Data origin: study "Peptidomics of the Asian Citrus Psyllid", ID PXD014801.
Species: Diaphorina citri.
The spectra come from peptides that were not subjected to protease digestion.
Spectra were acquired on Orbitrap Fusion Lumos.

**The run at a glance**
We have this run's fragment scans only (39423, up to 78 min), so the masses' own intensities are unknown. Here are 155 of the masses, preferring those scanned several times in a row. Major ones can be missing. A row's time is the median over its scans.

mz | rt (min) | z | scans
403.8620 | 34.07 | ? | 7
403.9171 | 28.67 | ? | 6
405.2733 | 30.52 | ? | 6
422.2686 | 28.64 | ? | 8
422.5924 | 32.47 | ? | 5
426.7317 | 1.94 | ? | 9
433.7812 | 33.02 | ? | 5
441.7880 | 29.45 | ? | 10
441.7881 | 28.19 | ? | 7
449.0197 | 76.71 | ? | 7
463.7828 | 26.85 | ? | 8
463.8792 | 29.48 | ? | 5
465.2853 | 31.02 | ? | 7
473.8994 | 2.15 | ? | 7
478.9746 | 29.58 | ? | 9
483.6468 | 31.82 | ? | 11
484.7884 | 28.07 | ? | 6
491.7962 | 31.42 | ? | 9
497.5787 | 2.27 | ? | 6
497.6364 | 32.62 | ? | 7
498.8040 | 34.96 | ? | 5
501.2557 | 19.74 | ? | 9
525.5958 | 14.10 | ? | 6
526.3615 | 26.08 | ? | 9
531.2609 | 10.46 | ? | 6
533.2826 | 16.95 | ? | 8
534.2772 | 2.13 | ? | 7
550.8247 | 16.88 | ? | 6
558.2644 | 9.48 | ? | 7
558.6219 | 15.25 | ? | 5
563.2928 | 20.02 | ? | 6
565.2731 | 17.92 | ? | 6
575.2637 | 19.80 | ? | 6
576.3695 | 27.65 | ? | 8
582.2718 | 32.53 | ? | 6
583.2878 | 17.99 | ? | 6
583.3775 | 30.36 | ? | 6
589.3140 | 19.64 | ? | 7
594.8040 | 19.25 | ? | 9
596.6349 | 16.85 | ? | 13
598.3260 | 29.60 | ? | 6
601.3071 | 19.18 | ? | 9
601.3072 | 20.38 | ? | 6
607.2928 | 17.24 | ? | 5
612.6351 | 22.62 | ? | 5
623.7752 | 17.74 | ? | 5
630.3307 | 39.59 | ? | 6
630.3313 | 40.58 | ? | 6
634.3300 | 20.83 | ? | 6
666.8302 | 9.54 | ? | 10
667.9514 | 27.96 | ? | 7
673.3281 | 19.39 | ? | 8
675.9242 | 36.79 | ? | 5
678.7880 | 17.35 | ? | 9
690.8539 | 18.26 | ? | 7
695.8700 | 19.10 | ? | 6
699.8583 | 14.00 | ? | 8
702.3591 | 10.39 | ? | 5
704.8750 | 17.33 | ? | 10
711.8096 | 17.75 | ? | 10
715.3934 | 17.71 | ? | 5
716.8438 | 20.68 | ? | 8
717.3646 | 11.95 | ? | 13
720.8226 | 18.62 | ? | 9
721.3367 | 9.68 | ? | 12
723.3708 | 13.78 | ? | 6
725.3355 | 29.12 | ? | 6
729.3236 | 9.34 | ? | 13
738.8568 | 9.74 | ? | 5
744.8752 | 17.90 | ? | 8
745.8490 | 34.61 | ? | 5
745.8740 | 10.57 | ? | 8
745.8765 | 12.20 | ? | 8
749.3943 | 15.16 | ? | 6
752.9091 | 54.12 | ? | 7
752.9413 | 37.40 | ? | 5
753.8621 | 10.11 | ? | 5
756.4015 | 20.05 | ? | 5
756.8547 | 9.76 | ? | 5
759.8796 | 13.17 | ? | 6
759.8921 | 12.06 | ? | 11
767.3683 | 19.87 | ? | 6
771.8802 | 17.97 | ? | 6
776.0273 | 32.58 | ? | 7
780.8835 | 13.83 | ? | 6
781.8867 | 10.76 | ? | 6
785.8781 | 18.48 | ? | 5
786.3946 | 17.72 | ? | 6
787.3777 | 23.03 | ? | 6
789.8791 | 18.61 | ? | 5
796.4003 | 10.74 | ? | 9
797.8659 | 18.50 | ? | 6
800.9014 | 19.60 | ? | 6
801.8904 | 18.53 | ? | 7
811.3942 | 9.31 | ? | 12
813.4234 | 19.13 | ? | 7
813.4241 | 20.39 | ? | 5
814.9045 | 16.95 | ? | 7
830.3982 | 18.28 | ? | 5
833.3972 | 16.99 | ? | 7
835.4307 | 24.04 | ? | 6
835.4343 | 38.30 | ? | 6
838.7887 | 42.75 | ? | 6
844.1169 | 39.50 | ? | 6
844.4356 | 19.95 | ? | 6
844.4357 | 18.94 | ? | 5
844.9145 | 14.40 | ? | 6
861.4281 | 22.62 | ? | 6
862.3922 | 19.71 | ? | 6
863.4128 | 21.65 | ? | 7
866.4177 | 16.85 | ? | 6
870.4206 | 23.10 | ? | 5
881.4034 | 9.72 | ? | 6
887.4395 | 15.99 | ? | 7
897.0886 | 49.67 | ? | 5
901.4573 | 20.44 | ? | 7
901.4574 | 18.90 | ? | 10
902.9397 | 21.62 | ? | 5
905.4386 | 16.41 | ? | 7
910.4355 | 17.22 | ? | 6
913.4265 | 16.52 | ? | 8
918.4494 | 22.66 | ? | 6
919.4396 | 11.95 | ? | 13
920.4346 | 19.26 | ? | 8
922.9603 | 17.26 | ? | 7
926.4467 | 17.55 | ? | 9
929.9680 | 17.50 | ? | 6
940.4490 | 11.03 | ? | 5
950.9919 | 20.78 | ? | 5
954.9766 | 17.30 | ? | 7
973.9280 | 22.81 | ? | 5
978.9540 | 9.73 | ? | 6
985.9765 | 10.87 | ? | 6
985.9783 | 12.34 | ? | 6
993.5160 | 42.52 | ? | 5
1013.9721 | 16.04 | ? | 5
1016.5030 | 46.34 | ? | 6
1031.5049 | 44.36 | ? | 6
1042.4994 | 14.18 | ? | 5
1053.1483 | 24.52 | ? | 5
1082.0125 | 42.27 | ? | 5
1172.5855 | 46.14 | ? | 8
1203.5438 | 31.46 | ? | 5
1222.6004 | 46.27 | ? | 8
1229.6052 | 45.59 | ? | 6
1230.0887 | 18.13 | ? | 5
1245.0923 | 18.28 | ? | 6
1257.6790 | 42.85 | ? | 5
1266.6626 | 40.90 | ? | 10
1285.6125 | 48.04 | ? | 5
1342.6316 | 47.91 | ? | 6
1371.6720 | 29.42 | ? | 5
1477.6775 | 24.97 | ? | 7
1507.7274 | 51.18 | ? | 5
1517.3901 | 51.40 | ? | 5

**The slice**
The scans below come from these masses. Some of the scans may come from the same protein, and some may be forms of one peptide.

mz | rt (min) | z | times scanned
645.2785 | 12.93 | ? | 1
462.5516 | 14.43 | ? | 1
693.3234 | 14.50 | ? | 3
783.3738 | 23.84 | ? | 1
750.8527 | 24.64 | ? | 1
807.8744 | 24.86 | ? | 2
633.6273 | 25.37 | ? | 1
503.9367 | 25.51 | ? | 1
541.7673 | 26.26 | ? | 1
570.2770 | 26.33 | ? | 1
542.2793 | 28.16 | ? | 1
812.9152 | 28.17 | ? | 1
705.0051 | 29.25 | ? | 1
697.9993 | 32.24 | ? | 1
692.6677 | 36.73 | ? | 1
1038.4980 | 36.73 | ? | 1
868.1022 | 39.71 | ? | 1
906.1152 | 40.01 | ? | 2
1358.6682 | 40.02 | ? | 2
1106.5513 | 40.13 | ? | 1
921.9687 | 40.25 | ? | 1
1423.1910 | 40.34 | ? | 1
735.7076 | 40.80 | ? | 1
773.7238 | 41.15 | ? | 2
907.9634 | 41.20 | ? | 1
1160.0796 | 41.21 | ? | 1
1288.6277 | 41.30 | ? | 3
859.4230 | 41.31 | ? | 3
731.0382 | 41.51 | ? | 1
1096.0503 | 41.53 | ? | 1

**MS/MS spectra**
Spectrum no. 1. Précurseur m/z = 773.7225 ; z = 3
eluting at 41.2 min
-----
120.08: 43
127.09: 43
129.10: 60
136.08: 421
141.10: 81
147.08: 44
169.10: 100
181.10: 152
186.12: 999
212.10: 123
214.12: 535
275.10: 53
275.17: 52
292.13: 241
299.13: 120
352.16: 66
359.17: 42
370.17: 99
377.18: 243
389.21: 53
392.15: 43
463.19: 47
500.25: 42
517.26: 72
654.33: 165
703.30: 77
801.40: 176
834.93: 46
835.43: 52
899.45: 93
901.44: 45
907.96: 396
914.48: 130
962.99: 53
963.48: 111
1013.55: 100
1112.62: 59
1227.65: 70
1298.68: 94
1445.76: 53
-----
Proposed peptides:
1. NVYQPNSAFADVVIFHQNKQ (99%)
Source protein: LOW QUALITY PROTEIN: homeobox protein 2-like (LOC108253070, A0A3Q0J9Q9)
Peak assignments:
* 147.08 = y1
* 275.17 = y2
* 389.21 = y3
* 654.33 = y5
* 801.40 = y6
* 914.48 = y7
* 1013.55 = y8
* 1112.62 = y9
* 1227.65 = y10
* 1298.68 = y11
* 1445.76 = y12
* 907.96 = y16^2+
* 214.12 = b2
* 377.18 = b3
* 500.25 = y4-NH3
* 899.45 = y16-NH3^2+
* 962.99 = y17-H2O^2+
* 963.48 = y17-NH3^2+
* 359.17 = b3-H2O
* 186.12 = a2
* 212.10 = internal PN
* 292.13 = internal YQ
* 299.13 = internal PNS
* 370.17 = internal PNSA
* 120.08 = imm F
* 136.08 = imm Y

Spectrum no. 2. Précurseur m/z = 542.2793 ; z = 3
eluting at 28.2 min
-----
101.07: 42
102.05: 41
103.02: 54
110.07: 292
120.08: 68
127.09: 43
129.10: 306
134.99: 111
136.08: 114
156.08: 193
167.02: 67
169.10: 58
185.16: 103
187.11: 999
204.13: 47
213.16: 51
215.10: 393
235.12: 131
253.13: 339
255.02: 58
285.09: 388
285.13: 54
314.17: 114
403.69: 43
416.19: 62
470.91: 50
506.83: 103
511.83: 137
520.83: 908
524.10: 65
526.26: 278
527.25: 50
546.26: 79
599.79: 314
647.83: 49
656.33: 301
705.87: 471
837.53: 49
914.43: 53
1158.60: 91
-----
Proposed peptides:
1. DVVIFHQNKQYPH (99%)
Source protein: LOW QUALITY PROTEIN: homeobox protein 2-like (LOC108253070, A0A3Q0J9Q9)
Peak assignments:
* 156.08 = y1
* 253.13 = y2
* 416.19 = y3
* 526.26 = y8^2+
* 599.79 = y9^2+
* 656.33 = y10^2+
* 705.87 = y11^2+
* 470.91 = y11^3+
* 215.10 = b2
* 314.17 = b3
* 235.12 = y2-H2O
* 187.11 = a2
* 185.16 = internal VI-CO
* 213.16 = internal VI
* 285.13 = internal FH
* 101.07 = imm Q
* 110.07 = imm H
* 120.08 = imm F
* 136.08 = imm Y

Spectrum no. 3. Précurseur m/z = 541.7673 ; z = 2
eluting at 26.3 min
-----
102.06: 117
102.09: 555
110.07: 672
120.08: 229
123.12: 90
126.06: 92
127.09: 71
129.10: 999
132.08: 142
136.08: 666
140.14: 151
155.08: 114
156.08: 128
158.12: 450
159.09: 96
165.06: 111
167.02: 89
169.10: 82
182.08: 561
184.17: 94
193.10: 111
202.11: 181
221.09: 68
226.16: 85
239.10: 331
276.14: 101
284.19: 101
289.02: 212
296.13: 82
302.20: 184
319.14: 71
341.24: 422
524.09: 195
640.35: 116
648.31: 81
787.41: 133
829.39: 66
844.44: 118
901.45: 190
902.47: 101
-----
Proposed peptides:
1. GPVKGSGGFGGY (99%)
Source protein: Pro-resilin-like isoform X1 (LOC103510569, A0A1S3D3B7)
Peak assignments:
* 182.08 = y1
* 239.10 = y2
* 296.13 = y3
* 829.39 = y9
* 155.08 = b2
* 640.35 = b8
* 787.41 = b9
* 844.44 = b10
* 901.45 = b11
* 221.09 = y2-H2O
* 127.09 = a2
* 226.16 = a3
* 319.14 = internal GGFG
* 120.08 = imm F
* 136.08 = imm Y

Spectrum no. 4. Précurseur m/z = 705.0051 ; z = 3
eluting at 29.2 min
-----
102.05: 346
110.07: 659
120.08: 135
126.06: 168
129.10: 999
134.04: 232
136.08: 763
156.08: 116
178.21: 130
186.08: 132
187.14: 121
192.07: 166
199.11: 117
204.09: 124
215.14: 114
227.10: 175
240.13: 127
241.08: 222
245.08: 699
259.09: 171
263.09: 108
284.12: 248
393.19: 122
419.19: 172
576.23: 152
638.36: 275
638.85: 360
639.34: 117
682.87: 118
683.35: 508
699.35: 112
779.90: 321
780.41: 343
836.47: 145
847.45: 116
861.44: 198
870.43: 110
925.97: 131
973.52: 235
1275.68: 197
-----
Proposed peptides:
1. TLFHNKHVNALPEGYEED (90%)
Source protein: Cytochrome c oxidase subunit 6A1, mitochondrial-like isoform X1 (LOC103509941, A0A1S4ECA7)
Peak assignments:
* 134.04 = y1
* 263.09 = y2
* 215.14 = b2
* 1275.68 = b11
* 638.36 = b11^2+
* 779.90 = b14^2+
* 861.44 = b15^2+
* 925.97 = b16^2+
* 245.08 = y2-H2O
* 187.14 = a2
* 199.11 = internal PE-CO
* 227.10 = internal PE
* 241.08 = internal EE-H2O
* 259.09 = internal EE
* 284.12 = internal PEG
* 576.23 = internal PEGYE
* 102.05 = imm E
* 110.07 = imm H
* 120.08 = imm F
* 136.08 = imm Y
* 780.41 = b14^2+ isotope

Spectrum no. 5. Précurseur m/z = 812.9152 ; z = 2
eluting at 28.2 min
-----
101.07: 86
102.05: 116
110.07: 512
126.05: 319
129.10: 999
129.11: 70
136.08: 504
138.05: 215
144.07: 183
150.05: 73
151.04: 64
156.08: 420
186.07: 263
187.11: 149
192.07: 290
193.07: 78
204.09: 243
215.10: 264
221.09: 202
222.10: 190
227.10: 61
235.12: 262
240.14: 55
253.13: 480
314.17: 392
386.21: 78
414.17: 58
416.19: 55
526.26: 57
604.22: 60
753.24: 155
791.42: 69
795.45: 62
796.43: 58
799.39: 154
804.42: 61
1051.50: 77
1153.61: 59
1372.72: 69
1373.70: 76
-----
The same neutral mass as scan 2, at another charge and at about the same time. Recurring here: that scan's b2, b3, y1, y2, y3 and y8^2+.
Proposed peptides:
1. DVVIFHQNKQYPH (99%)
Source protein: LOW QUALITY PROTEIN: homeobox protein 2-like (LOC108253070, A0A3Q0J9Q9)
Peak assignments:
* 156.08 = y1
* 253.13 = y2
* 416.19 = y3
* 1051.50 = y8
* 526.26 = y8^2+
* 215.10 = b2
* 314.17 = b3
* 235.12 = y2-H2O
* 187.11 = a2
* 101.07 = imm Q
* 110.07 = imm H
* 136.08 = imm Y

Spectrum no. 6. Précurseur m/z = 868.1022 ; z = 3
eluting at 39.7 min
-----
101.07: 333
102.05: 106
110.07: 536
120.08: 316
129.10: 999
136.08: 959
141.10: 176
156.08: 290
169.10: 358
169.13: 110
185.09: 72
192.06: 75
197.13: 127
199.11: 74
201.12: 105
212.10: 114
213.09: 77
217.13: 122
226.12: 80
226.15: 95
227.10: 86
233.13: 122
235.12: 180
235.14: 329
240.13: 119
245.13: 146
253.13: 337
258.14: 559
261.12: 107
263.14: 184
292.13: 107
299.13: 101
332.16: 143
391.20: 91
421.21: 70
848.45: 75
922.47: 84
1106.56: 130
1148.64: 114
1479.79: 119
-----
Proposed peptides:
1. VYQPNSAFADVVIFHQNKQYPH (60%)
2. none of these (40%)
Source protein: LOW QUALITY PROTEIN: homeobox protein 2-like (LOC108253070, A0A3Q0J9Q9), if the peptide is right
Peak assignments:
* 156.08 = y1
* 253.13 = y2
* 848.45 = y14^2+
* 1106.56 = y19^2+
* 263.14 = b2
* 391.20 = b3
* 235.12 = y2-H2O
* 245.13 = b2-H2O
* 235.14 = a2
* 212.10 = internal PN
* 226.12 = internal QP
* 233.13 = internal YP-CO
* 261.12 = internal YP
* 292.13 = internal YQ
* 299.13 = internal PNS
* 101.07 = imm Q
* 110.07 = imm H
* 120.08 = imm F
* 136.08 = imm Y

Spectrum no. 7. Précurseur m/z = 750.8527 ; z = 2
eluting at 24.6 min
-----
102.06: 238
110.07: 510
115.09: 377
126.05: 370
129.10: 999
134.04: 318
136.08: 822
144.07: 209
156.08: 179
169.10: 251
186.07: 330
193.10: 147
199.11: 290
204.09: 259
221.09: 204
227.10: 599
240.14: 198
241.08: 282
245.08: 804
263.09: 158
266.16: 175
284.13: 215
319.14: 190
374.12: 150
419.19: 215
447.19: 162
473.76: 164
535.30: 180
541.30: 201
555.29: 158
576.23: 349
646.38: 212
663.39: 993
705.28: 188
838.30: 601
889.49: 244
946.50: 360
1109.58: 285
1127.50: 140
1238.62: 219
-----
Against scan 4, the neutral mass is about 612.30 Da lighter. Recurring here: scan 4's y1 and y2. Moved by the same mass, divided by the ion's charge: that scan's b11 to 663.39 (b6 here), b14^2+ to 473.76 (b9^2+ here), b15^2+ to 555.29 (b10^2+ here).
Proposed peptides:
1. KHVNALPEGYEED (99%)
Source protein: Cytochrome c oxidase subunit 6A1, mitochondrial-like isoform X1 (LOC103509941, A0A1S4ECA7)
Peak assignments:
* 134.04 = y1
* 263.09 = y2
* 838.30 = y7
* 266.16 = b2
* 663.39 = b6
* 889.49 = b8
* 946.50 = b9
* 473.76 = b9^2+
* 1109.58 = b10
* 555.29 = b10^2+
* 1238.62 = b11
* 245.08 = y2-H2O
* 374.12 = y3-H2O
* 646.38 = b6-NH3
* 193.10 = internal GY-CO
* 199.11 = internal PE-CO
* 221.09 = internal GY
* 227.10 = internal PE
* 284.13 = internal PEG
* 576.23 = internal PEGYE
* 705.28 = internal PEGYEE
* 102.06 = imm E
* 110.07 = imm H
* 136.08 = imm Y

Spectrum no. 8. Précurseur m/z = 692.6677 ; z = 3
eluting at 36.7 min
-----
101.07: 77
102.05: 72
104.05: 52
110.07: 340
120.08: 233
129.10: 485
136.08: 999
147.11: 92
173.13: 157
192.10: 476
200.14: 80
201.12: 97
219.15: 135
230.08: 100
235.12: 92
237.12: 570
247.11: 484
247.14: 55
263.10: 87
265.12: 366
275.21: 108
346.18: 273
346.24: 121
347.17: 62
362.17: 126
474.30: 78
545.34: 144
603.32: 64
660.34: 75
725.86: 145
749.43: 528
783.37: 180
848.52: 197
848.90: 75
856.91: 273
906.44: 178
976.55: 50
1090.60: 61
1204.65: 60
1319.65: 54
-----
Proposed peptides:
1. YTVFDMDNNQVGFAQAKK (99%)
Source protein: Lysosomal aspartic protease-like (LOC103508123, A0A3Q0IQP8)
Peak assignments:
* 147.11 = y1
* 275.21 = y2
* 346.24 = y3
* 474.30 = y4
* 545.34 = y5
* 749.43 = y7
* 976.55 = y9
* 1090.60 = y10
* 1204.65 = y11
* 660.34 = y12^2+
* 725.86 = y13^2+
* 783.37 = y14^2+
* 856.91 = y15^2+
* 906.44 = y16^2+
* 265.12 = b2
* 129.10 = y1-H2O
* 247.11 = b2-H2O
* 346.18 = b3-H2O
* 237.12 = a2
* 173.13 = internal TV-CO
* 200.14 = internal AK
* 201.12 = internal TV
* 219.15 = internal VF-CO
* 247.14 = internal VF
* 263.10 = internal FD
* 362.17 = internal VFD
* 101.07 = imm Q
* 104.05 = imm M
* 120.08 = imm F
* 136.08 = imm Y

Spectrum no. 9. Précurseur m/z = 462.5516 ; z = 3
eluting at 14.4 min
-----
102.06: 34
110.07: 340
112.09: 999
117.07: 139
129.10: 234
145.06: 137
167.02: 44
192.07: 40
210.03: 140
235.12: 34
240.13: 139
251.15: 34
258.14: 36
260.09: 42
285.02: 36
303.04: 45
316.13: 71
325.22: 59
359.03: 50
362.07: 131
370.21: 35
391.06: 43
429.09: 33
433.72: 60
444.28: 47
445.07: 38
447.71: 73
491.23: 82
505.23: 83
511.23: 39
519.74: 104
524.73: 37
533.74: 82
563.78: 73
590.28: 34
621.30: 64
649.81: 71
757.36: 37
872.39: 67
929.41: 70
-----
Proposed peptides:
1. SGDARANENTHLT (90%)
Source protein: Chorion peroxidase-like (LOC108252665, A0A1S4EE41)
Peak assignments:
* 370.21 = y3
* 563.78 = y10^2+
* 621.30 = y11^2+
* 649.81 = y12^2+
* 145.06 = b2
* 260.09 = b3
* 102.06 = y1-H2O
* 117.07 = a2
* 110.07 = imm H
* 112.09 = imm R-NH3

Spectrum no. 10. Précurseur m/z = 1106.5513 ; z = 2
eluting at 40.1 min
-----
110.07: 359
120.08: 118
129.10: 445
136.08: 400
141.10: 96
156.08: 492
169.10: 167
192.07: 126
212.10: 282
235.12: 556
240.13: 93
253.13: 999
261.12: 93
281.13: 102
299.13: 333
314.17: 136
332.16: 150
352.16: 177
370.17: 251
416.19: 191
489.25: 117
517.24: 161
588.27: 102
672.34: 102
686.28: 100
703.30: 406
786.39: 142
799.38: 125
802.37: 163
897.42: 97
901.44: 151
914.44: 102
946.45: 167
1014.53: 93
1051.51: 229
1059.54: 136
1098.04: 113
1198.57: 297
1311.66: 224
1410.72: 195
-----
Against scan 2, the neutral mass is about 587.27 Da heavier. Shared peaks include scan 2's y1, y2 and y3. Moved by the same mass: that scan's b2 to 802.37 (b8 here), b3 to 901.44 (b9 here).
Proposed peptides:
1. PNSAFADVVIFHQNKQYPH (99%)
Source protein: LOW QUALITY PROTEIN: homeobox protein 2-like (LOC108253070, A0A3Q0J9Q9)
Peak assignments:
* 156.08 = y1
* 253.13 = y2
* 416.19 = y3
* 672.34 = y5
* 786.39 = y6
* 914.44 = y7
* 1051.51 = y8
* 1198.57 = y9
* 1311.66 = y10
* 1410.72 = y11
* 212.10 = b2
* 299.13 = b3
* 370.17 = b4
* 517.24 = b5
* 588.27 = b6
* 703.30 = b7
* 802.37 = b8
* 901.44 = b9
* 1014.53 = b10
* 235.12 = y2-H2O
* 897.42 = y7-NH3
* 281.13 = b3-H2O
* 352.16 = b4-H2O
* 686.28 = b7-NH3
* 1098.04 = p-NH3^2+
* 261.12 = internal YP
* 314.17 = internal DVV
* 110.07 = imm H
* 120.08 = imm F
* 136.08 = imm Y

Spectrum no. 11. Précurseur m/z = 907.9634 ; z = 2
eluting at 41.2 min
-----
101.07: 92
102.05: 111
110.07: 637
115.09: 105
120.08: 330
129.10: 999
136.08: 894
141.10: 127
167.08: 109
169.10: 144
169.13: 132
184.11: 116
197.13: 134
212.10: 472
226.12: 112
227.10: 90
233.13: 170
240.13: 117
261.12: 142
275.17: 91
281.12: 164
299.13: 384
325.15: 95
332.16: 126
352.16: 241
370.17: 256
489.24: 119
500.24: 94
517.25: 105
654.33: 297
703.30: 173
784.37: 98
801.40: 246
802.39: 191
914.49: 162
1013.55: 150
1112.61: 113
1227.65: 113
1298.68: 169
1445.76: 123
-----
Relative to scan 10, the neutral mass is about 397.18 Da lighter. Recurring here: that scan's b2, b3, b4, b5 and b7. Shifted by that mass: that scan's y5 to 275.17 (y2 here), y8 to 654.33 (y5 here), y9 to 801.40 (y6 here), y10 to 914.49 (y7 here), y11 to 1013.55 (y8 here).
Proposed peptides:
1. PNSAFADVVIFHQNKQ (99%)
Source protein: LOW QUALITY PROTEIN: homeobox protein 2-like (LOC108253070, A0A3Q0J9Q9)
Peak assignments:
* 275.17 = y2
* 654.33 = y5
* 801.40 = y6
* 914.49 = y7
* 1013.55 = y8
* 1112.61 = y9
* 1227.65 = y10
* 1298.68 = y11
* 1445.76 = y12
* 212.10 = b2
* 299.13 = b3
* 370.17 = b4
* 517.25 = b5
* 703.30 = b7
* 500.24 = y4-NH3
* 281.12 = b3-H2O
* 352.16 = b4-H2O
* 784.37 = b8-H2O
* 184.11 = a2
* 489.24 = a5
* 101.07 = imm Q
* 110.07 = imm H
* 120.08 = imm F

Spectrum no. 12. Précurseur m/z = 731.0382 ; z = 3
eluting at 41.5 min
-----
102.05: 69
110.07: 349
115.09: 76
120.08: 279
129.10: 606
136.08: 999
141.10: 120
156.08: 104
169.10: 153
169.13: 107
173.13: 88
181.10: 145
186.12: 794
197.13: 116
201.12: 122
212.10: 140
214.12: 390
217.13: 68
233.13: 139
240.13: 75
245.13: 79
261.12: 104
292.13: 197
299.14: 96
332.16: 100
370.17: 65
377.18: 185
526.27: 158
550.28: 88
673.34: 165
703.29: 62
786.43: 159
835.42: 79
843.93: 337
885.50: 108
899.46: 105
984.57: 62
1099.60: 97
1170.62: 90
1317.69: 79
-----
Against scan 1, the neutral mass is about 128.05 Da lighter. Shared peaks include scan 1's b2 and b3. Shifted by that mass: that scan's y5 to 526.27 (y4 here), y6 to 673.34 (y5 here), y7 to 786.43 (y6 here), y8 to 885.50 (y7 here), y9 to 984.57 (y8 here).
Proposed peptides:
1. NVYQPNSAFADVVIFHQNK (99%)
Source protein: LOW QUALITY PROTEIN: homeobox protein 2-like (LOC108253070, A0A3Q0J9Q9)
Peak assignments:
* 526.27 = y4
* 673.34 = y5
* 786.43 = y6
* 885.50 = y7
* 984.57 = y8
* 1099.60 = y9
* 1170.62 = y10
* 1317.69 = y11
* 843.93 = y15^2+
* 214.12 = b2
* 377.18 = b3
* 129.10 = y1-H2O
* 835.42 = y15-NH3^2+
* 899.46 = y16-NH3^2+
* 186.12 = a2
* 212.10 = internal PN
* 292.13 = internal YQ
* 299.14 = internal PNS
* 370.17 = internal PNSA
* 110.07 = imm H
* 120.08 = imm F
* 136.08 = imm Y

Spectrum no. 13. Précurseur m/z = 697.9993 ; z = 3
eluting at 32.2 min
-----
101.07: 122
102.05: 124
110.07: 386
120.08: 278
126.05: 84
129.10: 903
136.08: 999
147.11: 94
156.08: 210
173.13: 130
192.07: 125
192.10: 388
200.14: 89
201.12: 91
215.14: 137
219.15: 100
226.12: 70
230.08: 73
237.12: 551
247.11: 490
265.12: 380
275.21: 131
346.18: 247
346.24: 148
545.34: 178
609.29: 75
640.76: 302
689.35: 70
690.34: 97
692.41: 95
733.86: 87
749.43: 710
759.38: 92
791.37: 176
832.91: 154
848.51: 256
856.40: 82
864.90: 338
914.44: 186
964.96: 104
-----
Against scan 8, the neutral mass is about 15.99 Da heavier. Recurring here: that scan's b2, y1, y2, y3, y5 and y7. Shifted by that mass, divided by the ion's charge: that scan's y13^2+ to 733.86, y14^2+ to 791.37, y15^2+ to 864.90, y16^2+ to 914.44.
Proposed peptides:
1. YTVFDM(ox)DNNQVGFAQAKK (99%)
Source protein: Lysosomal aspartic protease-like (LOC103508123, A0A3Q0IQP8)
Peak assignments:
* 147.11 = y1
* 275.21 = y2
* 346.24 = y3
* 545.34 = y5
* 692.41 = y6
* 749.43 = y7
* 848.51 = y8
* 733.86 = y13^2+
* 791.37 = y14^2+
* 864.90 = y15^2+
* 914.44 = y16^2+
* 964.96 = y17^2+
* 265.12 = b2
* 129.10 = y1-H2O
* 832.91 = y15-CH4SO^2+
* 856.40 = y15-NH3^2+
* 247.11 = b2-H2O
* 346.18 = b3-H2O
* 237.12 = a2
* 173.13 = internal TV-CO
* 200.14 = internal AK
* 201.12 = internal TV
* 101.07 = imm Q
* 120.08 = imm F
* 136.08 = imm Y

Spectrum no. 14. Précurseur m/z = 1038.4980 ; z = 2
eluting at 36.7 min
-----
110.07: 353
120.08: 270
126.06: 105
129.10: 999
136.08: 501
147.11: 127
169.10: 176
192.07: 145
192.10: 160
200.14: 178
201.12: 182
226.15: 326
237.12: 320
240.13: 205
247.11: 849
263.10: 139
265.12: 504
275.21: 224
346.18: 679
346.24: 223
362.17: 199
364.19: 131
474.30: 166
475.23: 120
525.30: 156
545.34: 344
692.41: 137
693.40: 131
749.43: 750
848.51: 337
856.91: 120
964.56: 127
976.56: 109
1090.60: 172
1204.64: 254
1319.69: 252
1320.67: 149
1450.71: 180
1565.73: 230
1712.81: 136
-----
The same neutral mass as scan 8, in a different charge state and at about the same time. The peaks in common include scan 8's y3, y4, y5, y7, y9, y10, y11 and y15^2+.
Proposed peptides:
1. YTVFDMDNNQVGFAQAKK (99%)
Source protein: Lysosomal aspartic protease-like (LOC103508123, A0A3Q0IQP8)
Peak assignments:
* 147.11 = y1
* 275.21 = y2
* 346.24 = y3
* 474.30 = y4
* 545.34 = y5
* 692.41 = y6
* 749.43 = y7
* 848.51 = y8
* 976.56 = y9
* 1090.60 = y10
* 1204.64 = y11
* 1319.69 = y12
* 1450.71 = y13
* 1565.73 = y14
* 1712.81 = y15
* 856.91 = y15^2+
* 265.12 = b2
* 364.19 = b3
* 129.10 = y1-H2O
* 247.11 = b2-H2O
* 346.18 = b3-H2O
* 237.12 = a2
* 200.14 = internal AK
* 201.12 = internal TV
* 263.10 = internal FD
* 362.17 = internal VFD
* 120.08 = imm F
* 136.08 = imm Y

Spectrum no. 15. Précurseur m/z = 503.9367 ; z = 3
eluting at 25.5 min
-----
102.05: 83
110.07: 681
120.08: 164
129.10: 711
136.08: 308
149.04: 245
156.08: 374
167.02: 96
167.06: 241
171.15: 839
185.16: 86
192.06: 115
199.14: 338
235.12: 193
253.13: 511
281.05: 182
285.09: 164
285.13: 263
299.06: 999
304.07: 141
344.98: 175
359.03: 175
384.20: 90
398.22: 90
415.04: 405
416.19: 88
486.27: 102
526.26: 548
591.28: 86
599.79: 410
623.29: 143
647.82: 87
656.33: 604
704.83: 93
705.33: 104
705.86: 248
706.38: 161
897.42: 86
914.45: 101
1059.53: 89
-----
Against scan 5, the neutral mass is about 115.03 Da lighter. Recurring here: scan 5's y1, y2, y3 and y8^2+. Shifted by that mass: that scan's b3 to 199.14 (b2 here).
Proposed peptides:
1. VVIFHQNKQYPH (99%)
Source protein: LOW QUALITY PROTEIN: homeobox protein 2-like (LOC108253070, A0A3Q0J9Q9)
Peak assignments:
* 156.08 = y1
* 253.13 = y2
* 416.19 = y3
* 914.45 = y7
* 526.26 = y8^2+
* 599.79 = y9^2+
* 656.33 = y10^2+
* 705.86 = y11^2+
* 199.14 = b2
* 235.12 = y2-H2O
* 897.42 = y7-NH3
* 647.82 = y10-NH3^2+
* 171.15 = a2
* 285.13 = internal FH
* 398.22 = internal IFH
* 110.07 = imm H
* 120.08 = imm F
* 136.08 = imm Y

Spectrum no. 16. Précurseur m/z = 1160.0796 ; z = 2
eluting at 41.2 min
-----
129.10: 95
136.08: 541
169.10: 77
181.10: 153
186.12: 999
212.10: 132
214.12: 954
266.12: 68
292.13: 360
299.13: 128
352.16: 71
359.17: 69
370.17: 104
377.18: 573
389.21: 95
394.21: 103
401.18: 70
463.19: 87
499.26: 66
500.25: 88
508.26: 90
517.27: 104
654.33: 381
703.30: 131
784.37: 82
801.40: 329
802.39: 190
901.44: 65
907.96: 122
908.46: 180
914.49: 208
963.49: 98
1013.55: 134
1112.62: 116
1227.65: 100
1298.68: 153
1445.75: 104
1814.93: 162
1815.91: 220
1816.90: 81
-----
The same neutral mass as scan 1, in a different charge state and at about the same time. Recurring here: that scan's y6, y7, y8, y9, y10, y11, y12 and y16^2+.
Proposed peptides:
1. NVYQPNSAFADVVIFHQNKQ (99%)
Source protein: LOW QUALITY PROTEIN: homeobox protein 2-like (LOC108253070, A0A3Q0J9Q9)
Peak assignments:
* 389.21 = y3
* 517.27 = y4
* 654.33 = y5
* 801.40 = y6
* 914.49 = y7
* 1013.55 = y8
* 1112.62 = y9
* 1227.65 = y10
* 1298.68 = y11
* 1445.75 = y12
* 1814.93 = y16
* 907.96 = y16^2+
* 214.12 = b2
* 377.18 = b3
* 499.26 = y4-H2O
* 500.25 = y4-NH3
* 784.37 = y6-NH3
* 963.49 = y17-NH3^2+
* 359.17 = b3-H2O
* 186.12 = a2
* 212.10 = internal PN
* 266.12 = internal HQ
* 292.13 = internal YQ
* 299.13 = internal PNS
* 370.17 = internal PNSA
* 508.26 = internal HQNK
* 136.08 = imm Y
* 908.46 = y16^2+ isotope

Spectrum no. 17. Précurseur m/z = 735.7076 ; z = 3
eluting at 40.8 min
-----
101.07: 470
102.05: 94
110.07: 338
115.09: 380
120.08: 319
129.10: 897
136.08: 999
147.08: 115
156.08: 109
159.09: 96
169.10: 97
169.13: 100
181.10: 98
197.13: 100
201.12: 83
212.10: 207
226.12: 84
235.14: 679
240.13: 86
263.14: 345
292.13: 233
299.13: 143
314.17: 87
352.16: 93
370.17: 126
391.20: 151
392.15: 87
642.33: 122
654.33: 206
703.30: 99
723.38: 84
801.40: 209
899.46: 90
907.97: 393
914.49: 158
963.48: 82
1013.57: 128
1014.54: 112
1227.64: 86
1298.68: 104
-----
Against scan 16, the neutral mass is about 114.04 Da lighter. The peaks in common include scan 16's y5, y6, y7, y10, y11 and y16^2+. Shifted by that mass: scan 16's b3 to 263.14 (b2 here).
Proposed peptides:
1. VYQPNSAFADVVIFHQNKQ (99%)
Source protein: LOW QUALITY PROTEIN: homeobox protein 2-like (LOC108253070, A0A3Q0J9Q9)
Peak assignments:
* 147.08 = y1
* 654.33 = y5
* 801.40 = y6
* 914.49 = y7
* 1227.64 = y10
* 1298.68 = y11
* 723.38 = y12^2+
* 907.97 = y16^2+
* 263.14 = b2
* 391.20 = b3
* 899.46 = y16-NH3^2+
* 963.48 = y17-NH3^2+
* 235.14 = a2
* 212.10 = internal PN
* 226.12 = internal QP
* 292.13 = internal YQ
* 299.13 = internal PNS
* 314.17 = internal DVV
* 370.17 = internal PNSA
* 101.07 = imm Q
* 110.07 = imm H
* 120.08 = imm F
* 136.08 = imm Y

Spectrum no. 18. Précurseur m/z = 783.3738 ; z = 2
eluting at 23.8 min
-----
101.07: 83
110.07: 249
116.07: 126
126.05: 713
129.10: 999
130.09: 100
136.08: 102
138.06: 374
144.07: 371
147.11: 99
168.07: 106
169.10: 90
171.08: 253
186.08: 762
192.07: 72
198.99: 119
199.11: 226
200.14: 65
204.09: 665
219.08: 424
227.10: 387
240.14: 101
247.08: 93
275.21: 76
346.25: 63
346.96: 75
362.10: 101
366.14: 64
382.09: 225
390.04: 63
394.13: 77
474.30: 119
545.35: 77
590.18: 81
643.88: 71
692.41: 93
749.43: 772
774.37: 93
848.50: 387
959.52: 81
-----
Against scan 8, the neutral mass is about 510.25 Da lighter. Shared peaks include that scan's y1, y2, y3, y4, y5 and y7.
Proposed peptides:
1. DMDNNQVGFAQAKK (99%)
Source protein: Lysosomal aspartic protease-like (LOC103508123, A0A3Q0IQP8)
Peak assignments:
* 147.11 = y1
* 275.21 = y2
* 346.25 = y3
* 474.30 = y4
* 545.35 = y5
* 692.41 = y6
* 749.43 = y7
* 848.50 = y8
* 247.08 = b2
* 362.10 = b3
* 590.18 = b5
* 129.10 = y1-H2O
* 130.09 = y1-NH3
* 219.08 = a2
* 774.37 = p-H2O^2+
* 101.07 = imm Q

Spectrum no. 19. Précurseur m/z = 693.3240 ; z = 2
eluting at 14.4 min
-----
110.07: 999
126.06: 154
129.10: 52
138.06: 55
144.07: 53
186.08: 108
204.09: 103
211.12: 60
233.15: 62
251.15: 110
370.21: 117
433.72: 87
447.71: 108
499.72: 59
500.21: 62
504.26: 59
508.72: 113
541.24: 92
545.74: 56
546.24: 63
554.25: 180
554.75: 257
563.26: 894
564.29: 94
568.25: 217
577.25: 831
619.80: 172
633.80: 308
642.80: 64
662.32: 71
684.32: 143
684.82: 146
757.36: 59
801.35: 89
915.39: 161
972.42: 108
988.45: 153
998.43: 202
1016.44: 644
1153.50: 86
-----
Proposed peptides:
1. SGDARANENTHLT (90%)
Source protein: Chorion peroxidase-like (LOC108252665, A0A1S4EE41)
Peak assignments:
* 233.15 = y2
* 370.21 = y3
* 801.35 = b8
* 915.39 = b9
* 1016.44 = b10
* 508.72 = b10^2+
* 1153.50 = b11
* 577.25 = b11^2+
* 633.80 = b12^2+
* 541.24 = b6-NH3
* 998.43 = b10-H2O
* 499.72 = b10-H2O^2+
* 500.21 = b10-NH3^2+
* 568.25 = b11-H2O^2+
* 988.45 = a10
* 684.32 = p-H2O^2+
* 684.82 = p-NH3^2+
* 251.15 = internal HL
* 110.07 = imm H

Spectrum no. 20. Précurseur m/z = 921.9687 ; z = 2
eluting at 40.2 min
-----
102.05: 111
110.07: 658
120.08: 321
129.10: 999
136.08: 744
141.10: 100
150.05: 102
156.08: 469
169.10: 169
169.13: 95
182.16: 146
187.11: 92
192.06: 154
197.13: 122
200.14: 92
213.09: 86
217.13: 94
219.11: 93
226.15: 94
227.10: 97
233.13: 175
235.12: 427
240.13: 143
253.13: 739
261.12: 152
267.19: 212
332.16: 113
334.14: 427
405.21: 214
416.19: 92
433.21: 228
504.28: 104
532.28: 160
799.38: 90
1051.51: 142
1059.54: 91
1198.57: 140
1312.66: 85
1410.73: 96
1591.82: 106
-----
Against scan 2, the neutral mass is about 218.11 Da heavier. Recurring here: scan 2's y1, y2 and y3. Shifted by that mass: scan 2's b2 to 433.21 (b4 here), b3 to 532.28 (b5 here).
Proposed peptides:
1. FADVVIFHQNKQYPH (99%)
Source protein: LOW QUALITY PROTEIN: homeobox protein 2-like (LOC108253070, A0A3Q0J9Q9)
Peak assignments:
* 156.08 = y1
* 253.13 = y2
* 416.19 = y3
* 1051.51 = y8
* 1198.57 = y9
* 1410.73 = y11
* 219.11 = b2
* 334.14 = b3
* 433.21 = b4
* 532.28 = b5
* 235.12 = y2-H2O
* 405.21 = a4
* 504.28 = a5
* 233.13 = internal YP-CO
* 261.12 = internal YP
* 110.07 = imm H
* 120.08 = imm F
* 136.08 = imm Y

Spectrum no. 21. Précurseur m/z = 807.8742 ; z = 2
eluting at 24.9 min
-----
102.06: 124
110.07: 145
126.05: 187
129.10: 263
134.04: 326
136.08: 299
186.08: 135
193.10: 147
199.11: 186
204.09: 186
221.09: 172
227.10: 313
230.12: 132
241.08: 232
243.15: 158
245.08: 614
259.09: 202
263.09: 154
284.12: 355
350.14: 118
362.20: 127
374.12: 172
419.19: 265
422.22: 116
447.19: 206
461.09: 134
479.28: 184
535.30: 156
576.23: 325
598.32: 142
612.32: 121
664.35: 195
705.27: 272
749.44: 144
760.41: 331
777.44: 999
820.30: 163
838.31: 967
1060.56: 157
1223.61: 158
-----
Compared with scan 7, this peptide measures about 114.04 Da heavier. The peaks in common include scan 7's y1, y2 and y7. Moved by the same mass, divided by the ion's charge: that scan's b6 to 777.44 (b7 here), b9 to 1060.56 (b10 here), b10 to 1223.61 (b11 here), b10^2+ to 612.32 (b11^2+ here).
Proposed peptides:
1. NKHVNALPEGYEED (99%)
Source protein: Cytochrome c oxidase subunit 6A1, mitochondrial-like isoform X1 (LOC103509941, A0A1S4ECA7)
Peak assignments:
* 134.04 = y1
* 263.09 = y2
* 838.31 = y7
* 243.15 = b2
* 479.28 = b4
* 664.35 = b6
* 777.44 = b7
* 1060.56 = b10
* 1223.61 = b11
* 612.32 = b11^2+
* 245.08 = y2-H2O
* 374.12 = y3-H2O
* 820.30 = y7-H2O
* 362.20 = b3-H2O
* 760.41 = b7-NH3
* 749.44 = a7
* 193.10 = internal GY-CO
* 199.11 = internal PE-CO
* 221.09 = internal GY
* 227.10 = internal PE
* 241.08 = internal EE-H2O
* 259.09 = internal EE
* 284.12 = internal PEG
* 350.14 = internal EGY
* 422.22 = internal HVNA
* 447.19 = internal PEGY
* 576.23 = internal PEGYE
* 705.27 = internal PEGYEE
* 102.06 = imm E
* 110.07 = imm H
* 136.08 = imm Y

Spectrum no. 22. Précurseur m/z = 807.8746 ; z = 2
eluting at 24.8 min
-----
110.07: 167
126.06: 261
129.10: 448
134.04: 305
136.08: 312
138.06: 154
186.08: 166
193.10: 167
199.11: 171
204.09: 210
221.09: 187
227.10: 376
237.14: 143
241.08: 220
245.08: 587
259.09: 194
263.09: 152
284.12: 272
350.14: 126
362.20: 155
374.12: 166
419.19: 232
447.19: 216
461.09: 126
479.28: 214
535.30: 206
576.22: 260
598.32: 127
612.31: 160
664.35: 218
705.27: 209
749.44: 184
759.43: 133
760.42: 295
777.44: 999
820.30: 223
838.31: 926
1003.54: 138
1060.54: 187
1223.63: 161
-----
The same precursor as scan 21 and at about the same time. The peaks in common include scan 21's b6, b7, b10, b11, b11^2+, y1, y2 and y7.
Proposed peptides:
1. NKHVNALPEGYEED (99%)
Source protein: Cytochrome c oxidase subunit 6A1, mitochondrial-like isoform X1 (LOC103509941, A0A1S4ECA7)
Peak assignments:
* 134.04 = y1
* 263.09 = y2
* 838.31 = y7
* 479.28 = b4
* 664.35 = b6
* 777.44 = b7
* 1003.54 = b9
* 1060.54 = b10
* 1223.63 = b11
* 612.31 = b11^2+
* 245.08 = y2-H2O
* 374.12 = y3-H2O
* 820.30 = y7-H2O
* 362.20 = b3-H2O
* 759.43 = b7-H2O
* 760.42 = b7-NH3
* 193.10 = internal GY-CO
* 199.11 = internal PE-CO
* 221.09 = internal GY
* 227.10 = internal PE
* 237.14 = internal HV
* 241.08 = internal EE-H2O
* 259.09 = internal EE
* 284.12 = internal PEG
* 350.14 = internal EGY
* 447.19 = internal PEGY
* 705.27 = internal PEGYEE
* 110.07 = imm H
* 136.08 = imm Y

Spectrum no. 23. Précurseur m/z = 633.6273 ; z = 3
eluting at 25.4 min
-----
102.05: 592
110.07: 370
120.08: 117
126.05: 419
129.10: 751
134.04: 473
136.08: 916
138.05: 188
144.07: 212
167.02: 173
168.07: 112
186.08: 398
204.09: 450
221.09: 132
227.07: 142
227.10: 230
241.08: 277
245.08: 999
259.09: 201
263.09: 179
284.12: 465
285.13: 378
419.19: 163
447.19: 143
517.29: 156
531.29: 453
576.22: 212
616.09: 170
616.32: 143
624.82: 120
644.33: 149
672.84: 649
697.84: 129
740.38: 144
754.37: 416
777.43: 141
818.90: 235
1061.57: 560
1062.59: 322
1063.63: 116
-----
Relative to scan 4, this peptide measures about 214.13 Da lighter. Shared peaks include that scan's y1 and y2. Shifted by that mass, divided by the ion's charge: scan 4's b11 to 1061.57 (b9 here), b11^2+ to 531.29 (b9^2+ here), b14^2+ to 672.84 (b12^2+ here), b15^2+ to 754.37 (b13^2+ here), b16^2+ to 818.90 (b14^2+ here).
Proposed peptides:
1. FHNKHVNALPEGYEED (90%)
Source protein: Cytochrome c oxidase subunit 6A1, mitochondrial-like isoform X1 (LOC103509941, A0A1S4ECA7)
Peak assignments:
* 134.04 = y1
* 263.09 = y2
* 285.13 = b2
* 1061.57 = b9
* 531.29 = b9^2+
* 644.33 = b11^2+
* 672.84 = b12^2+
* 754.37 = b13^2+
* 818.90 = b14^2+
* 245.08 = y2-H2O
* 221.09 = internal GY
* 227.10 = internal PE
* 241.08 = internal EE-H2O
* 259.09 = internal EE
* 284.12 = internal PEG
* 102.05 = imm E
* 110.07 = imm H
* 120.08 = imm F
* 136.08 = imm Y

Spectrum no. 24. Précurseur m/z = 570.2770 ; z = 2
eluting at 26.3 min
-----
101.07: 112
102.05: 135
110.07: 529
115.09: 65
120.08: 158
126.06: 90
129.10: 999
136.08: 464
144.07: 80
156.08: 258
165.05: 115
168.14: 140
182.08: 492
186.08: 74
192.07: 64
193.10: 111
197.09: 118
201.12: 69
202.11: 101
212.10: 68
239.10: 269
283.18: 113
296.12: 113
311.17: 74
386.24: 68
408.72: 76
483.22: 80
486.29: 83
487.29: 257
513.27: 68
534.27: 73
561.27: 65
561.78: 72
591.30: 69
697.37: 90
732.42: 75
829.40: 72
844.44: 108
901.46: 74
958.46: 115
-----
Compared with scan 3, the neutral mass is about 57.02 Da heavier. Recurring here: that scan's y1, y2, y3 and y9. Moved by the same mass: that scan's b2 to 212.10 (b3 here), b8 to 697.37 (b9 here), b9 to 844.44 (b10 here), b10 to 901.46 (b11 here), b11 to 958.46 (b12 here).
Proposed peptides:
1. GGPVKGSGGFGGY (95%)
Source protein: Pro-resilin-like isoform X1 (LOC103510569, A0A1S3D3B7)
Peak assignments:
* 182.08 = y1
* 239.10 = y2
* 296.12 = y3
* 829.40 = y9
* 513.27 = y11^2+
* 212.10 = b3
* 311.17 = b4
* 697.37 = b9
* 844.44 = b10
* 901.46 = b11
* 958.46 = b12
* 283.18 = a4
* 561.27 = p-H2O^2+
* 120.08 = imm F
* 136.08 = imm Y

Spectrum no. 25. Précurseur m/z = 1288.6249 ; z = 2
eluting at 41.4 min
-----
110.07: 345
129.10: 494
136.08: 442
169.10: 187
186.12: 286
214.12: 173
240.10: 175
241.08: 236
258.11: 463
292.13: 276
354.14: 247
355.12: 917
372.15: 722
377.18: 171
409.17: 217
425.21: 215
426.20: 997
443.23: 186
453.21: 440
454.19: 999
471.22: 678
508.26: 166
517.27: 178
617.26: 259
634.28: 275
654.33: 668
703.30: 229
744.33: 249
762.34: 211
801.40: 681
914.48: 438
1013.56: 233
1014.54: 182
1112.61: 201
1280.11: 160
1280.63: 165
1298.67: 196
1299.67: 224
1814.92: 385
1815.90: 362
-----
Compared with scan 1, this peptide measures about 257.09 Da heavier. Shared peaks include scan 1's y5, y6, y7, y8 and y9. Moved by the same mass: that scan's b2 to 471.22 (b4 here), b3 to 634.28 (b5 here).
Proposed peptides:
1. QENVYQPNSAFADVVIFHQNKQ (90%)
Source protein: LOW QUALITY PROTEIN: homeobox protein 2-like (LOC108253070, A0A3Q0J9Q9)
Peak assignments:
* 517.27 = y4
* 654.33 = y5
* 801.40 = y6
* 914.48 = y7
* 1013.56 = y8
* 1112.61 = y9
* 1814.92 = y16
* 258.11 = b2
* 372.15 = b3
* 471.22 = b4
* 634.28 = b5
* 762.34 = b6
* 240.10 = b2-H2O
* 241.08 = b2-NH3
* 354.14 = b3-H2O
* 355.12 = b3-NH3
* 453.21 = b4-H2O
* 454.19 = b4-NH3
* 617.26 = b5-NH3
* 744.33 = b6-H2O
* 1280.11 = p-NH3^2+
* 186.12 = internal NV-CO
* 214.12 = internal NV
* 292.13 = internal YQ
* 377.18 = internal NVY
* 508.26 = internal HQNK
* 110.07 = imm H
* 136.08 = imm Y

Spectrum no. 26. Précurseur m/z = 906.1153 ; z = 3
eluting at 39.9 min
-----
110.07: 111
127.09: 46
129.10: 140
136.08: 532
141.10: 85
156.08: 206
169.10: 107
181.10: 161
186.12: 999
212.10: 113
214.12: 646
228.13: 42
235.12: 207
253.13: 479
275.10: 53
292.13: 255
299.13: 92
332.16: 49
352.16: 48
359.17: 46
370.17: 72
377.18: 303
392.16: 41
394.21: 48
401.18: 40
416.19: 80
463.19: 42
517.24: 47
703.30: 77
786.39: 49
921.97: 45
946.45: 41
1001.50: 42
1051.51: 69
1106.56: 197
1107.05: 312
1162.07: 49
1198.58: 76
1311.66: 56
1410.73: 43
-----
Compared with scan 1, the neutral mass is about 397.18 Da heavier. The peaks in common include that scan's b2 and b3. Shifted by that mass: that scan's y3 to 786.39 (y6 here), y5 to 1051.51 (y8 here), y6 to 1198.58 (y9 here), y7 to 1311.66 (y10 here), y8 to 1410.73 (y11 here).
Proposed peptides:
1. NVYQPNSAFADVVIFHQNKQYPH (99%)
Source protein: LOW QUALITY PROTEIN: homeobox protein 2-like (LOC108253070, A0A3Q0J9Q9)
Peak assignments:
* 156.08 = y1
* 253.13 = y2
* 416.19 = y3
* 786.39 = y6
* 1051.51 = y8
* 1198.58 = y9
* 1311.66 = y10
* 1410.73 = y11
* 921.97 = y15^2+
* 1106.56 = y19^2+
* 214.12 = b2
* 377.18 = b3
* 235.12 = y2-H2O
* 1162.07 = y20-NH3^2+
* 359.17 = b3-H2O
* 186.12 = a2
* 212.10 = internal PN
* 292.13 = internal YQ
* 299.13 = internal PNS
* 370.17 = internal PNSA
* 517.24 = internal PNSAF
* 110.07 = imm H
* 136.08 = imm Y
* 1107.05 = y19^2+ isotope

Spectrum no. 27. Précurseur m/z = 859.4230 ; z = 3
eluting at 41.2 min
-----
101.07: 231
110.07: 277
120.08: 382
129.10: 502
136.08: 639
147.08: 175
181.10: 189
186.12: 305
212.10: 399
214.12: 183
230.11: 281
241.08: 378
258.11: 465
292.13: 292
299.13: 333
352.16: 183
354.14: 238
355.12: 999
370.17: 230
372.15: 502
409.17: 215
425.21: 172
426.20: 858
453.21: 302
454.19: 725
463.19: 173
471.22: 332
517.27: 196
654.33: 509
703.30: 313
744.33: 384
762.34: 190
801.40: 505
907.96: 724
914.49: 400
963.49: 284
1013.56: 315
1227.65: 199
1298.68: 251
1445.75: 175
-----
The same neutral mass as scan 25, in a different charge state and at about the same time. The peaks in common include scan 25's b3, b4, b6, y4, y5, y6, y7 and y8.
Proposed peptides:
1. QENVYQPNSAFADVVIFHQNKQ (99%)
Source protein: LOW QUALITY PROTEIN: homeobox protein 2-like (LOC108253070, A0A3Q0J9Q9)
Peak assignments:
* 147.08 = y1
* 517.27 = y4
* 654.33 = y5
* 801.40 = y6
* 914.49 = y7
* 1013.56 = y8
* 1227.65 = y10
* 1298.68 = y11
* 1445.75 = y12
* 907.96 = y16^2+
* 258.11 = b2
* 372.15 = b3
* 471.22 = b4
* 762.34 = b6
* 963.49 = y17-NH3^2+
* 241.08 = b2-NH3
* 354.14 = b3-H2O
* 355.12 = b3-NH3
* 453.21 = b4-H2O
* 454.19 = b4-NH3
* 744.33 = b6-H2O
* 101.07 = a1
* 230.11 = a2
* 186.12 = internal NV-CO
* 212.10 = internal PN
* 214.12 = internal NV
* 292.13 = internal YQ
* 299.13 = internal PNS
* 370.17 = internal PNSA
* 110.07 = imm H
* 120.08 = imm F
* 136.08 = imm Y

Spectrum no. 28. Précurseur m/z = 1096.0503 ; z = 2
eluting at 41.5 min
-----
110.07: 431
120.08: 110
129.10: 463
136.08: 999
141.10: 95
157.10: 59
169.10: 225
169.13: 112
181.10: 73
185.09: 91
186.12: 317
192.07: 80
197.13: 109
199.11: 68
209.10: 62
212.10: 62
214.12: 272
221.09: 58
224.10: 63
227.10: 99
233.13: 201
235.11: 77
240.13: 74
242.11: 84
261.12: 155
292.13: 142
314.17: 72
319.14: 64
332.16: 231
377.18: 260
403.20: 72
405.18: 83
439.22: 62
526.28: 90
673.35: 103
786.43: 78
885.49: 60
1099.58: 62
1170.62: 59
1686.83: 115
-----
The same neutral mass as scan 12, at another charge and at about the same time. Shared peaks include scan 12's b2, b3, y4, y5, y6, y7, y9 and y10.
Proposed peptides:
1. NVYQPNSAFADVVIFHQNK (99%)
Source protein: LOW QUALITY PROTEIN: homeobox protein 2-like (LOC108253070, A0A3Q0J9Q9)
Peak assignments:
* 526.28 = y4
* 673.35 = y5
* 786.43 = y6
* 885.49 = y7
* 1099.58 = y9
* 1170.62 = y10
* 1686.83 = y15
* 214.12 = b2
* 377.18 = b3
* 129.10 = y1-H2O
* 186.12 = a2
* 212.10 = internal PN
* 292.13 = internal YQ
* 314.17 = internal DVV
* 110.07 = imm H
* 120.08 = imm F
* 136.08 = imm Y

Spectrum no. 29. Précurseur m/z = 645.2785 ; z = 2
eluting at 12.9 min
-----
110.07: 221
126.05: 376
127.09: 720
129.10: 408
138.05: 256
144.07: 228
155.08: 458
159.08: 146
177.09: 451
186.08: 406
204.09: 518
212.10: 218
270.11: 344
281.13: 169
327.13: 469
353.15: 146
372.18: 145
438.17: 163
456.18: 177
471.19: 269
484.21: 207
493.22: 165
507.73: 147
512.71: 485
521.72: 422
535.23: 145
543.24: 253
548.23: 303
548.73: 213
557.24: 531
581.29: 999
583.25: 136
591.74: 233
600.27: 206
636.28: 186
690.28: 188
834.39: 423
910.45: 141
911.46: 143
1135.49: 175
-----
Proposed peptides:
1. GPGDEPHHNTASA (99%)
Source protein: Uncharacterized protein LOC103515795 isoform X1 (LOC103515795, A0A1S3DC48)
Peak assignments:
* 177.09 = y2
* 600.27 = y6
* 834.39 = y8
* 155.08 = b2
* 212.10 = b3
* 327.13 = b4
* 456.18 = b5
* 690.28 = b7
* 471.19 = b9^2+
* 521.72 = b10^2+
* 557.24 = b11^2+
* 159.08 = y2-H2O
* 583.25 = y6-NH3
* 512.71 = b10-H2O^2+
* 548.23 = b11-H2O^2+
* 548.73 = b11-NH3^2+
* 591.74 = b12-H2O^2+
* 127.09 = a2
* 270.11 = internal PGD
* 353.15 = internal HNT
* 110.07 = imm H

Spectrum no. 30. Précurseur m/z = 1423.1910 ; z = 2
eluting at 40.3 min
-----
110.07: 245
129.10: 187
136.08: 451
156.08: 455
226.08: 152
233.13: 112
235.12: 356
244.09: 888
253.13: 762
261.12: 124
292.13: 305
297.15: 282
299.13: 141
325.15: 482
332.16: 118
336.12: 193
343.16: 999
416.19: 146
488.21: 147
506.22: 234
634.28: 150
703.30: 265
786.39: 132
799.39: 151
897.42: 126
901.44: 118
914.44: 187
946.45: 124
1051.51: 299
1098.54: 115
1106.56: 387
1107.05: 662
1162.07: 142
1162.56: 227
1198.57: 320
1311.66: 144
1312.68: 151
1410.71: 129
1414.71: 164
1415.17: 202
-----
Compared with scan 26, this peptide measures about 129.04 Da heavier. Shared peaks include scan 26's y2, y3, y6, y8, y9, y10, y11 and y19^2+. Shifted by that mass: that scan's b2 to 343.16 (b3 here), b3 to 506.22 (b4 here).
Proposed peptides:
1. ENVYQPNSAFADVVIFHQNKQYPH (99%)
Source protein: LOW QUALITY PROTEIN: homeobox protein 2-like (LOC108253070, A0A3Q0J9Q9)
Peak assignments:
* 156.08 = y1
* 253.13 = y2
* 416.19 = y3
* 786.39 = y6
* 914.44 = y7
* 1051.51 = y8
* 1198.57 = y9
* 1311.66 = y10
* 1410.71 = y11
* 1106.56 = y19^2+
* 244.09 = b2
* 343.16 = b3
* 506.22 = b4
* 634.28 = b5
* 235.12 = y2-H2O
* 897.42 = y7-NH3
* 1162.07 = y20-NH3^2+
* 226.08 = b2-H2O
* 325.15 = b3-H2O
* 488.21 = b4-H2O
* 233.13 = internal YP-CO
* 261.12 = internal YP
* 292.13 = internal YQ
* 299.13 = internal PNS
* 110.07 = imm H
* 136.08 = imm Y
* 1162.56 = y20-NH3^2+ isotope
* 1312.68 = y10 isotope

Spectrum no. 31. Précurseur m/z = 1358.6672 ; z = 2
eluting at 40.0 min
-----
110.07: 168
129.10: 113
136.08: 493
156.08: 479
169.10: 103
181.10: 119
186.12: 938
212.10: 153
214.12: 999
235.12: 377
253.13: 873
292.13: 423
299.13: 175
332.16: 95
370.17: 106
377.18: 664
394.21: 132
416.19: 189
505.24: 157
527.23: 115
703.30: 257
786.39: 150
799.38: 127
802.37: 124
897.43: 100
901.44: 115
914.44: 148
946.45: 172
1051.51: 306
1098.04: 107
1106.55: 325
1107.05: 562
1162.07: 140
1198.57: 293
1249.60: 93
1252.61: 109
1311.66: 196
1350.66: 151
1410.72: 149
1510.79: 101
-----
Same neutral mass as scan 26, in a different charge state and at about the same time. The peaks in common include that scan's y2, y3, y6, y8, y9, y10, y11 and y19^2+.
Proposed peptides:
1. NVYQPNSAFADVVIFHQNKQYPH (99%)
Source protein: LOW QUALITY PROTEIN: homeobox protein 2-like (LOC108253070, A0A3Q0J9Q9)
Peak assignments:
* 156.08 = y1
* 253.13 = y2
* 416.19 = y3
* 786.39 = y6
* 914.44 = y7
* 1051.51 = y8
* 1198.57 = y9
* 1311.66 = y10
* 1410.72 = y11
* 1106.55 = y19^2+
* 214.12 = b2
* 377.18 = b3
* 505.24 = b4
* 235.12 = y2-H2O
* 527.23 = y4-NH3
* 1098.04 = y19-NH3^2+
* 1162.07 = y20-NH3^2+
* 186.12 = a2
* 212.10 = internal PN
* 292.13 = internal YQ
* 299.13 = internal PNS
* 370.17 = internal PNSA
* 110.07 = imm H
* 136.08 = imm Y
* 1107.05 = y19^2+ isotope

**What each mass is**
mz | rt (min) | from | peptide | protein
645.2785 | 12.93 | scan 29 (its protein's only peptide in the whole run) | GPGDEPHHNTASA | Uncharacterized protein LOC103515795 isoform X1 (A0A1S3DC48) (rests on one peptide)
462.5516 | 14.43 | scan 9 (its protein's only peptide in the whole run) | SGDARANENTHLT | Chorion peroxidase-like (A0A1S4EE41) (rests on one peptide)
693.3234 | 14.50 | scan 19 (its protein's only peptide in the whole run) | SGDARANENTHLT | Chorion peroxidase-like (A0A1S4EE41) (rests on one peptide)
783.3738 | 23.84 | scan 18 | DMDNNQVGFAQAKK | Lysosomal aspartic protease-like (A0A3Q0IQP8)
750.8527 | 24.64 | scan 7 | KHVNALPEGYEED | Cytochrome c oxidase subunit 6A1, mitochondrial-like isoform X1 (A0A1S4ECA7)
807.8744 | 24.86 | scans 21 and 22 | NKHVNALPEGYEED | Cytochrome c oxidase subunit 6A1, mitochondrial-like isoform X1 (A0A1S4ECA7)
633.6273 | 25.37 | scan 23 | FHNKHVNALPEGYEED | Cytochrome c oxidase subunit 6A1, mitochondrial-like isoform X1 (A0A1S4ECA7)
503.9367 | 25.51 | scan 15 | VVIFHQNKQYPH | LOW QUALITY PROTEIN: homeobox protein 2-like (A0A3Q0J9Q9)
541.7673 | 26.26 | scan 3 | GPVKGSGGFGGY | Pro-resilin-like isoform X1 (A0A1S3D3B7)
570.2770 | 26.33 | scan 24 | GGPVKGSGGFGGY | Pro-resilin-like isoform X1 (A0A1S3D3B7)
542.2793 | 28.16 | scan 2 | DVVIFHQNKQYPH | LOW QUALITY PROTEIN: homeobox protein 2-like (A0A3Q0J9Q9)
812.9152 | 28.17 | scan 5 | DVVIFHQNKQYPH | LOW QUALITY PROTEIN: homeobox protein 2-like (A0A3Q0J9Q9)
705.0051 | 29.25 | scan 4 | TLFHNKHVNALPEGYEED | Cytochrome c oxidase subunit 6A1, mitochondrial-like isoform X1 (A0A1S4ECA7)
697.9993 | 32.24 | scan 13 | YTVFDM(ox)DNNQVGFAQAKK | Lysosomal aspartic protease-like (A0A3Q0IQP8)
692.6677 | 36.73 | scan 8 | YTVFDMDNNQVGFAQAKK | Lysosomal aspartic protease-like (A0A3Q0IQP8)
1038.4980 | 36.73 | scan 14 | YTVFDMDNNQVGFAQAKK | Lysosomal aspartic protease-like (A0A3Q0IQP8)
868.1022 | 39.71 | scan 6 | VYQPNSAFADVVIFHQNKQYPH (uncertain) | LOW QUALITY PROTEIN: homeobox protein 2-like (A0A3Q0J9Q9), if the peptide is right
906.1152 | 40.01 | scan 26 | NVYQPNSAFADVVIFHQNKQYPH | LOW QUALITY PROTEIN: homeobox protein 2-like (A0A3Q0J9Q9)
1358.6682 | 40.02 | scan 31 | NVYQPNSAFADVVIFHQNKQYPH | LOW QUALITY PROTEIN: homeobox protein 2-like (A0A3Q0J9Q9)
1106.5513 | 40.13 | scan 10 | PNSAFADVVIFHQNKQYPH | LOW QUALITY PROTEIN: homeobox protein 2-like (A0A3Q0J9Q9)
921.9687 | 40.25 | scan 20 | FADVVIFHQNKQYPH | LOW QUALITY PROTEIN: homeobox protein 2-like (A0A3Q0J9Q9)
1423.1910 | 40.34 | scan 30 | ENVYQPNSAFADVVIFHQNKQYPH | LOW QUALITY PROTEIN: homeobox protein 2-like (A0A3Q0J9Q9)
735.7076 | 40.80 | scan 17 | VYQPNSAFADVVIFHQNKQ | LOW QUALITY PROTEIN: homeobox protein 2-like (A0A3Q0J9Q9)
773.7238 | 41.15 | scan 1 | NVYQPNSAFADVVIFHQNKQ | LOW QUALITY PROTEIN: homeobox protein 2-like (A0A3Q0J9Q9)
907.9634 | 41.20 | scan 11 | PNSAFADVVIFHQNKQ | LOW QUALITY PROTEIN: homeobox protein 2-like (A0A3Q0J9Q9)
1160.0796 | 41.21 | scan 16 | NVYQPNSAFADVVIFHQNKQ | LOW QUALITY PROTEIN: homeobox protein 2-like (A0A3Q0J9Q9)
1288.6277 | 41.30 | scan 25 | QENVYQPNSAFADVVIFHQNKQ | LOW QUALITY PROTEIN: homeobox protein 2-like (A0A3Q0J9Q9)
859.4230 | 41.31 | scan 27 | QENVYQPNSAFADVVIFHQNKQ | LOW QUALITY PROTEIN: homeobox protein 2-like (A0A3Q0J9Q9)
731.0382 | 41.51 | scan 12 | NVYQPNSAFADVVIFHQNK | LOW QUALITY PROTEIN: homeobox protein 2-like (A0A3Q0J9Q9)
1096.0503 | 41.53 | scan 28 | NVYQPNSAFADVVIFHQNK | LOW QUALITY PROTEIN: homeobox protein 2-like (A0A3Q0J9Q9)

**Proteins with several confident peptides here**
- Scans 1, 2, 5, 10, 11, 12, 15, 16, 17, 20, 25, 26, 27, 28, 30 and 31: 11 peptides of LOW QUALITY PROTEIN: homeobox protein 2-like (LOC108253070, A0A3Q0J9Q9). These scans cover residues 134-158 of its 1155 residues. Scan 6 may belong here too.
- Scans 3 and 24: 2 peptides of Pro-resilin-like isoform X1 (LOC103510569, A0A1S3D3B7). These scans cover residues 192-204 of its 207 residues.
- Scans 4, 7, 21, 22 and 23: 4 peptides of Cytochrome c oxidase subunit 6A1, mitochondrial-like isoform X1 (LOC103509941, A0A1S4ECA7). These scans cover residues 88-105 of its 105 residues.
- Scans 8, 13, 14 and 18: 2 peptides of Lysosomal aspartic protease-like (LOC103508123, A0A3Q0IQP8). These scans cover residues 174-191 of its 191 residues.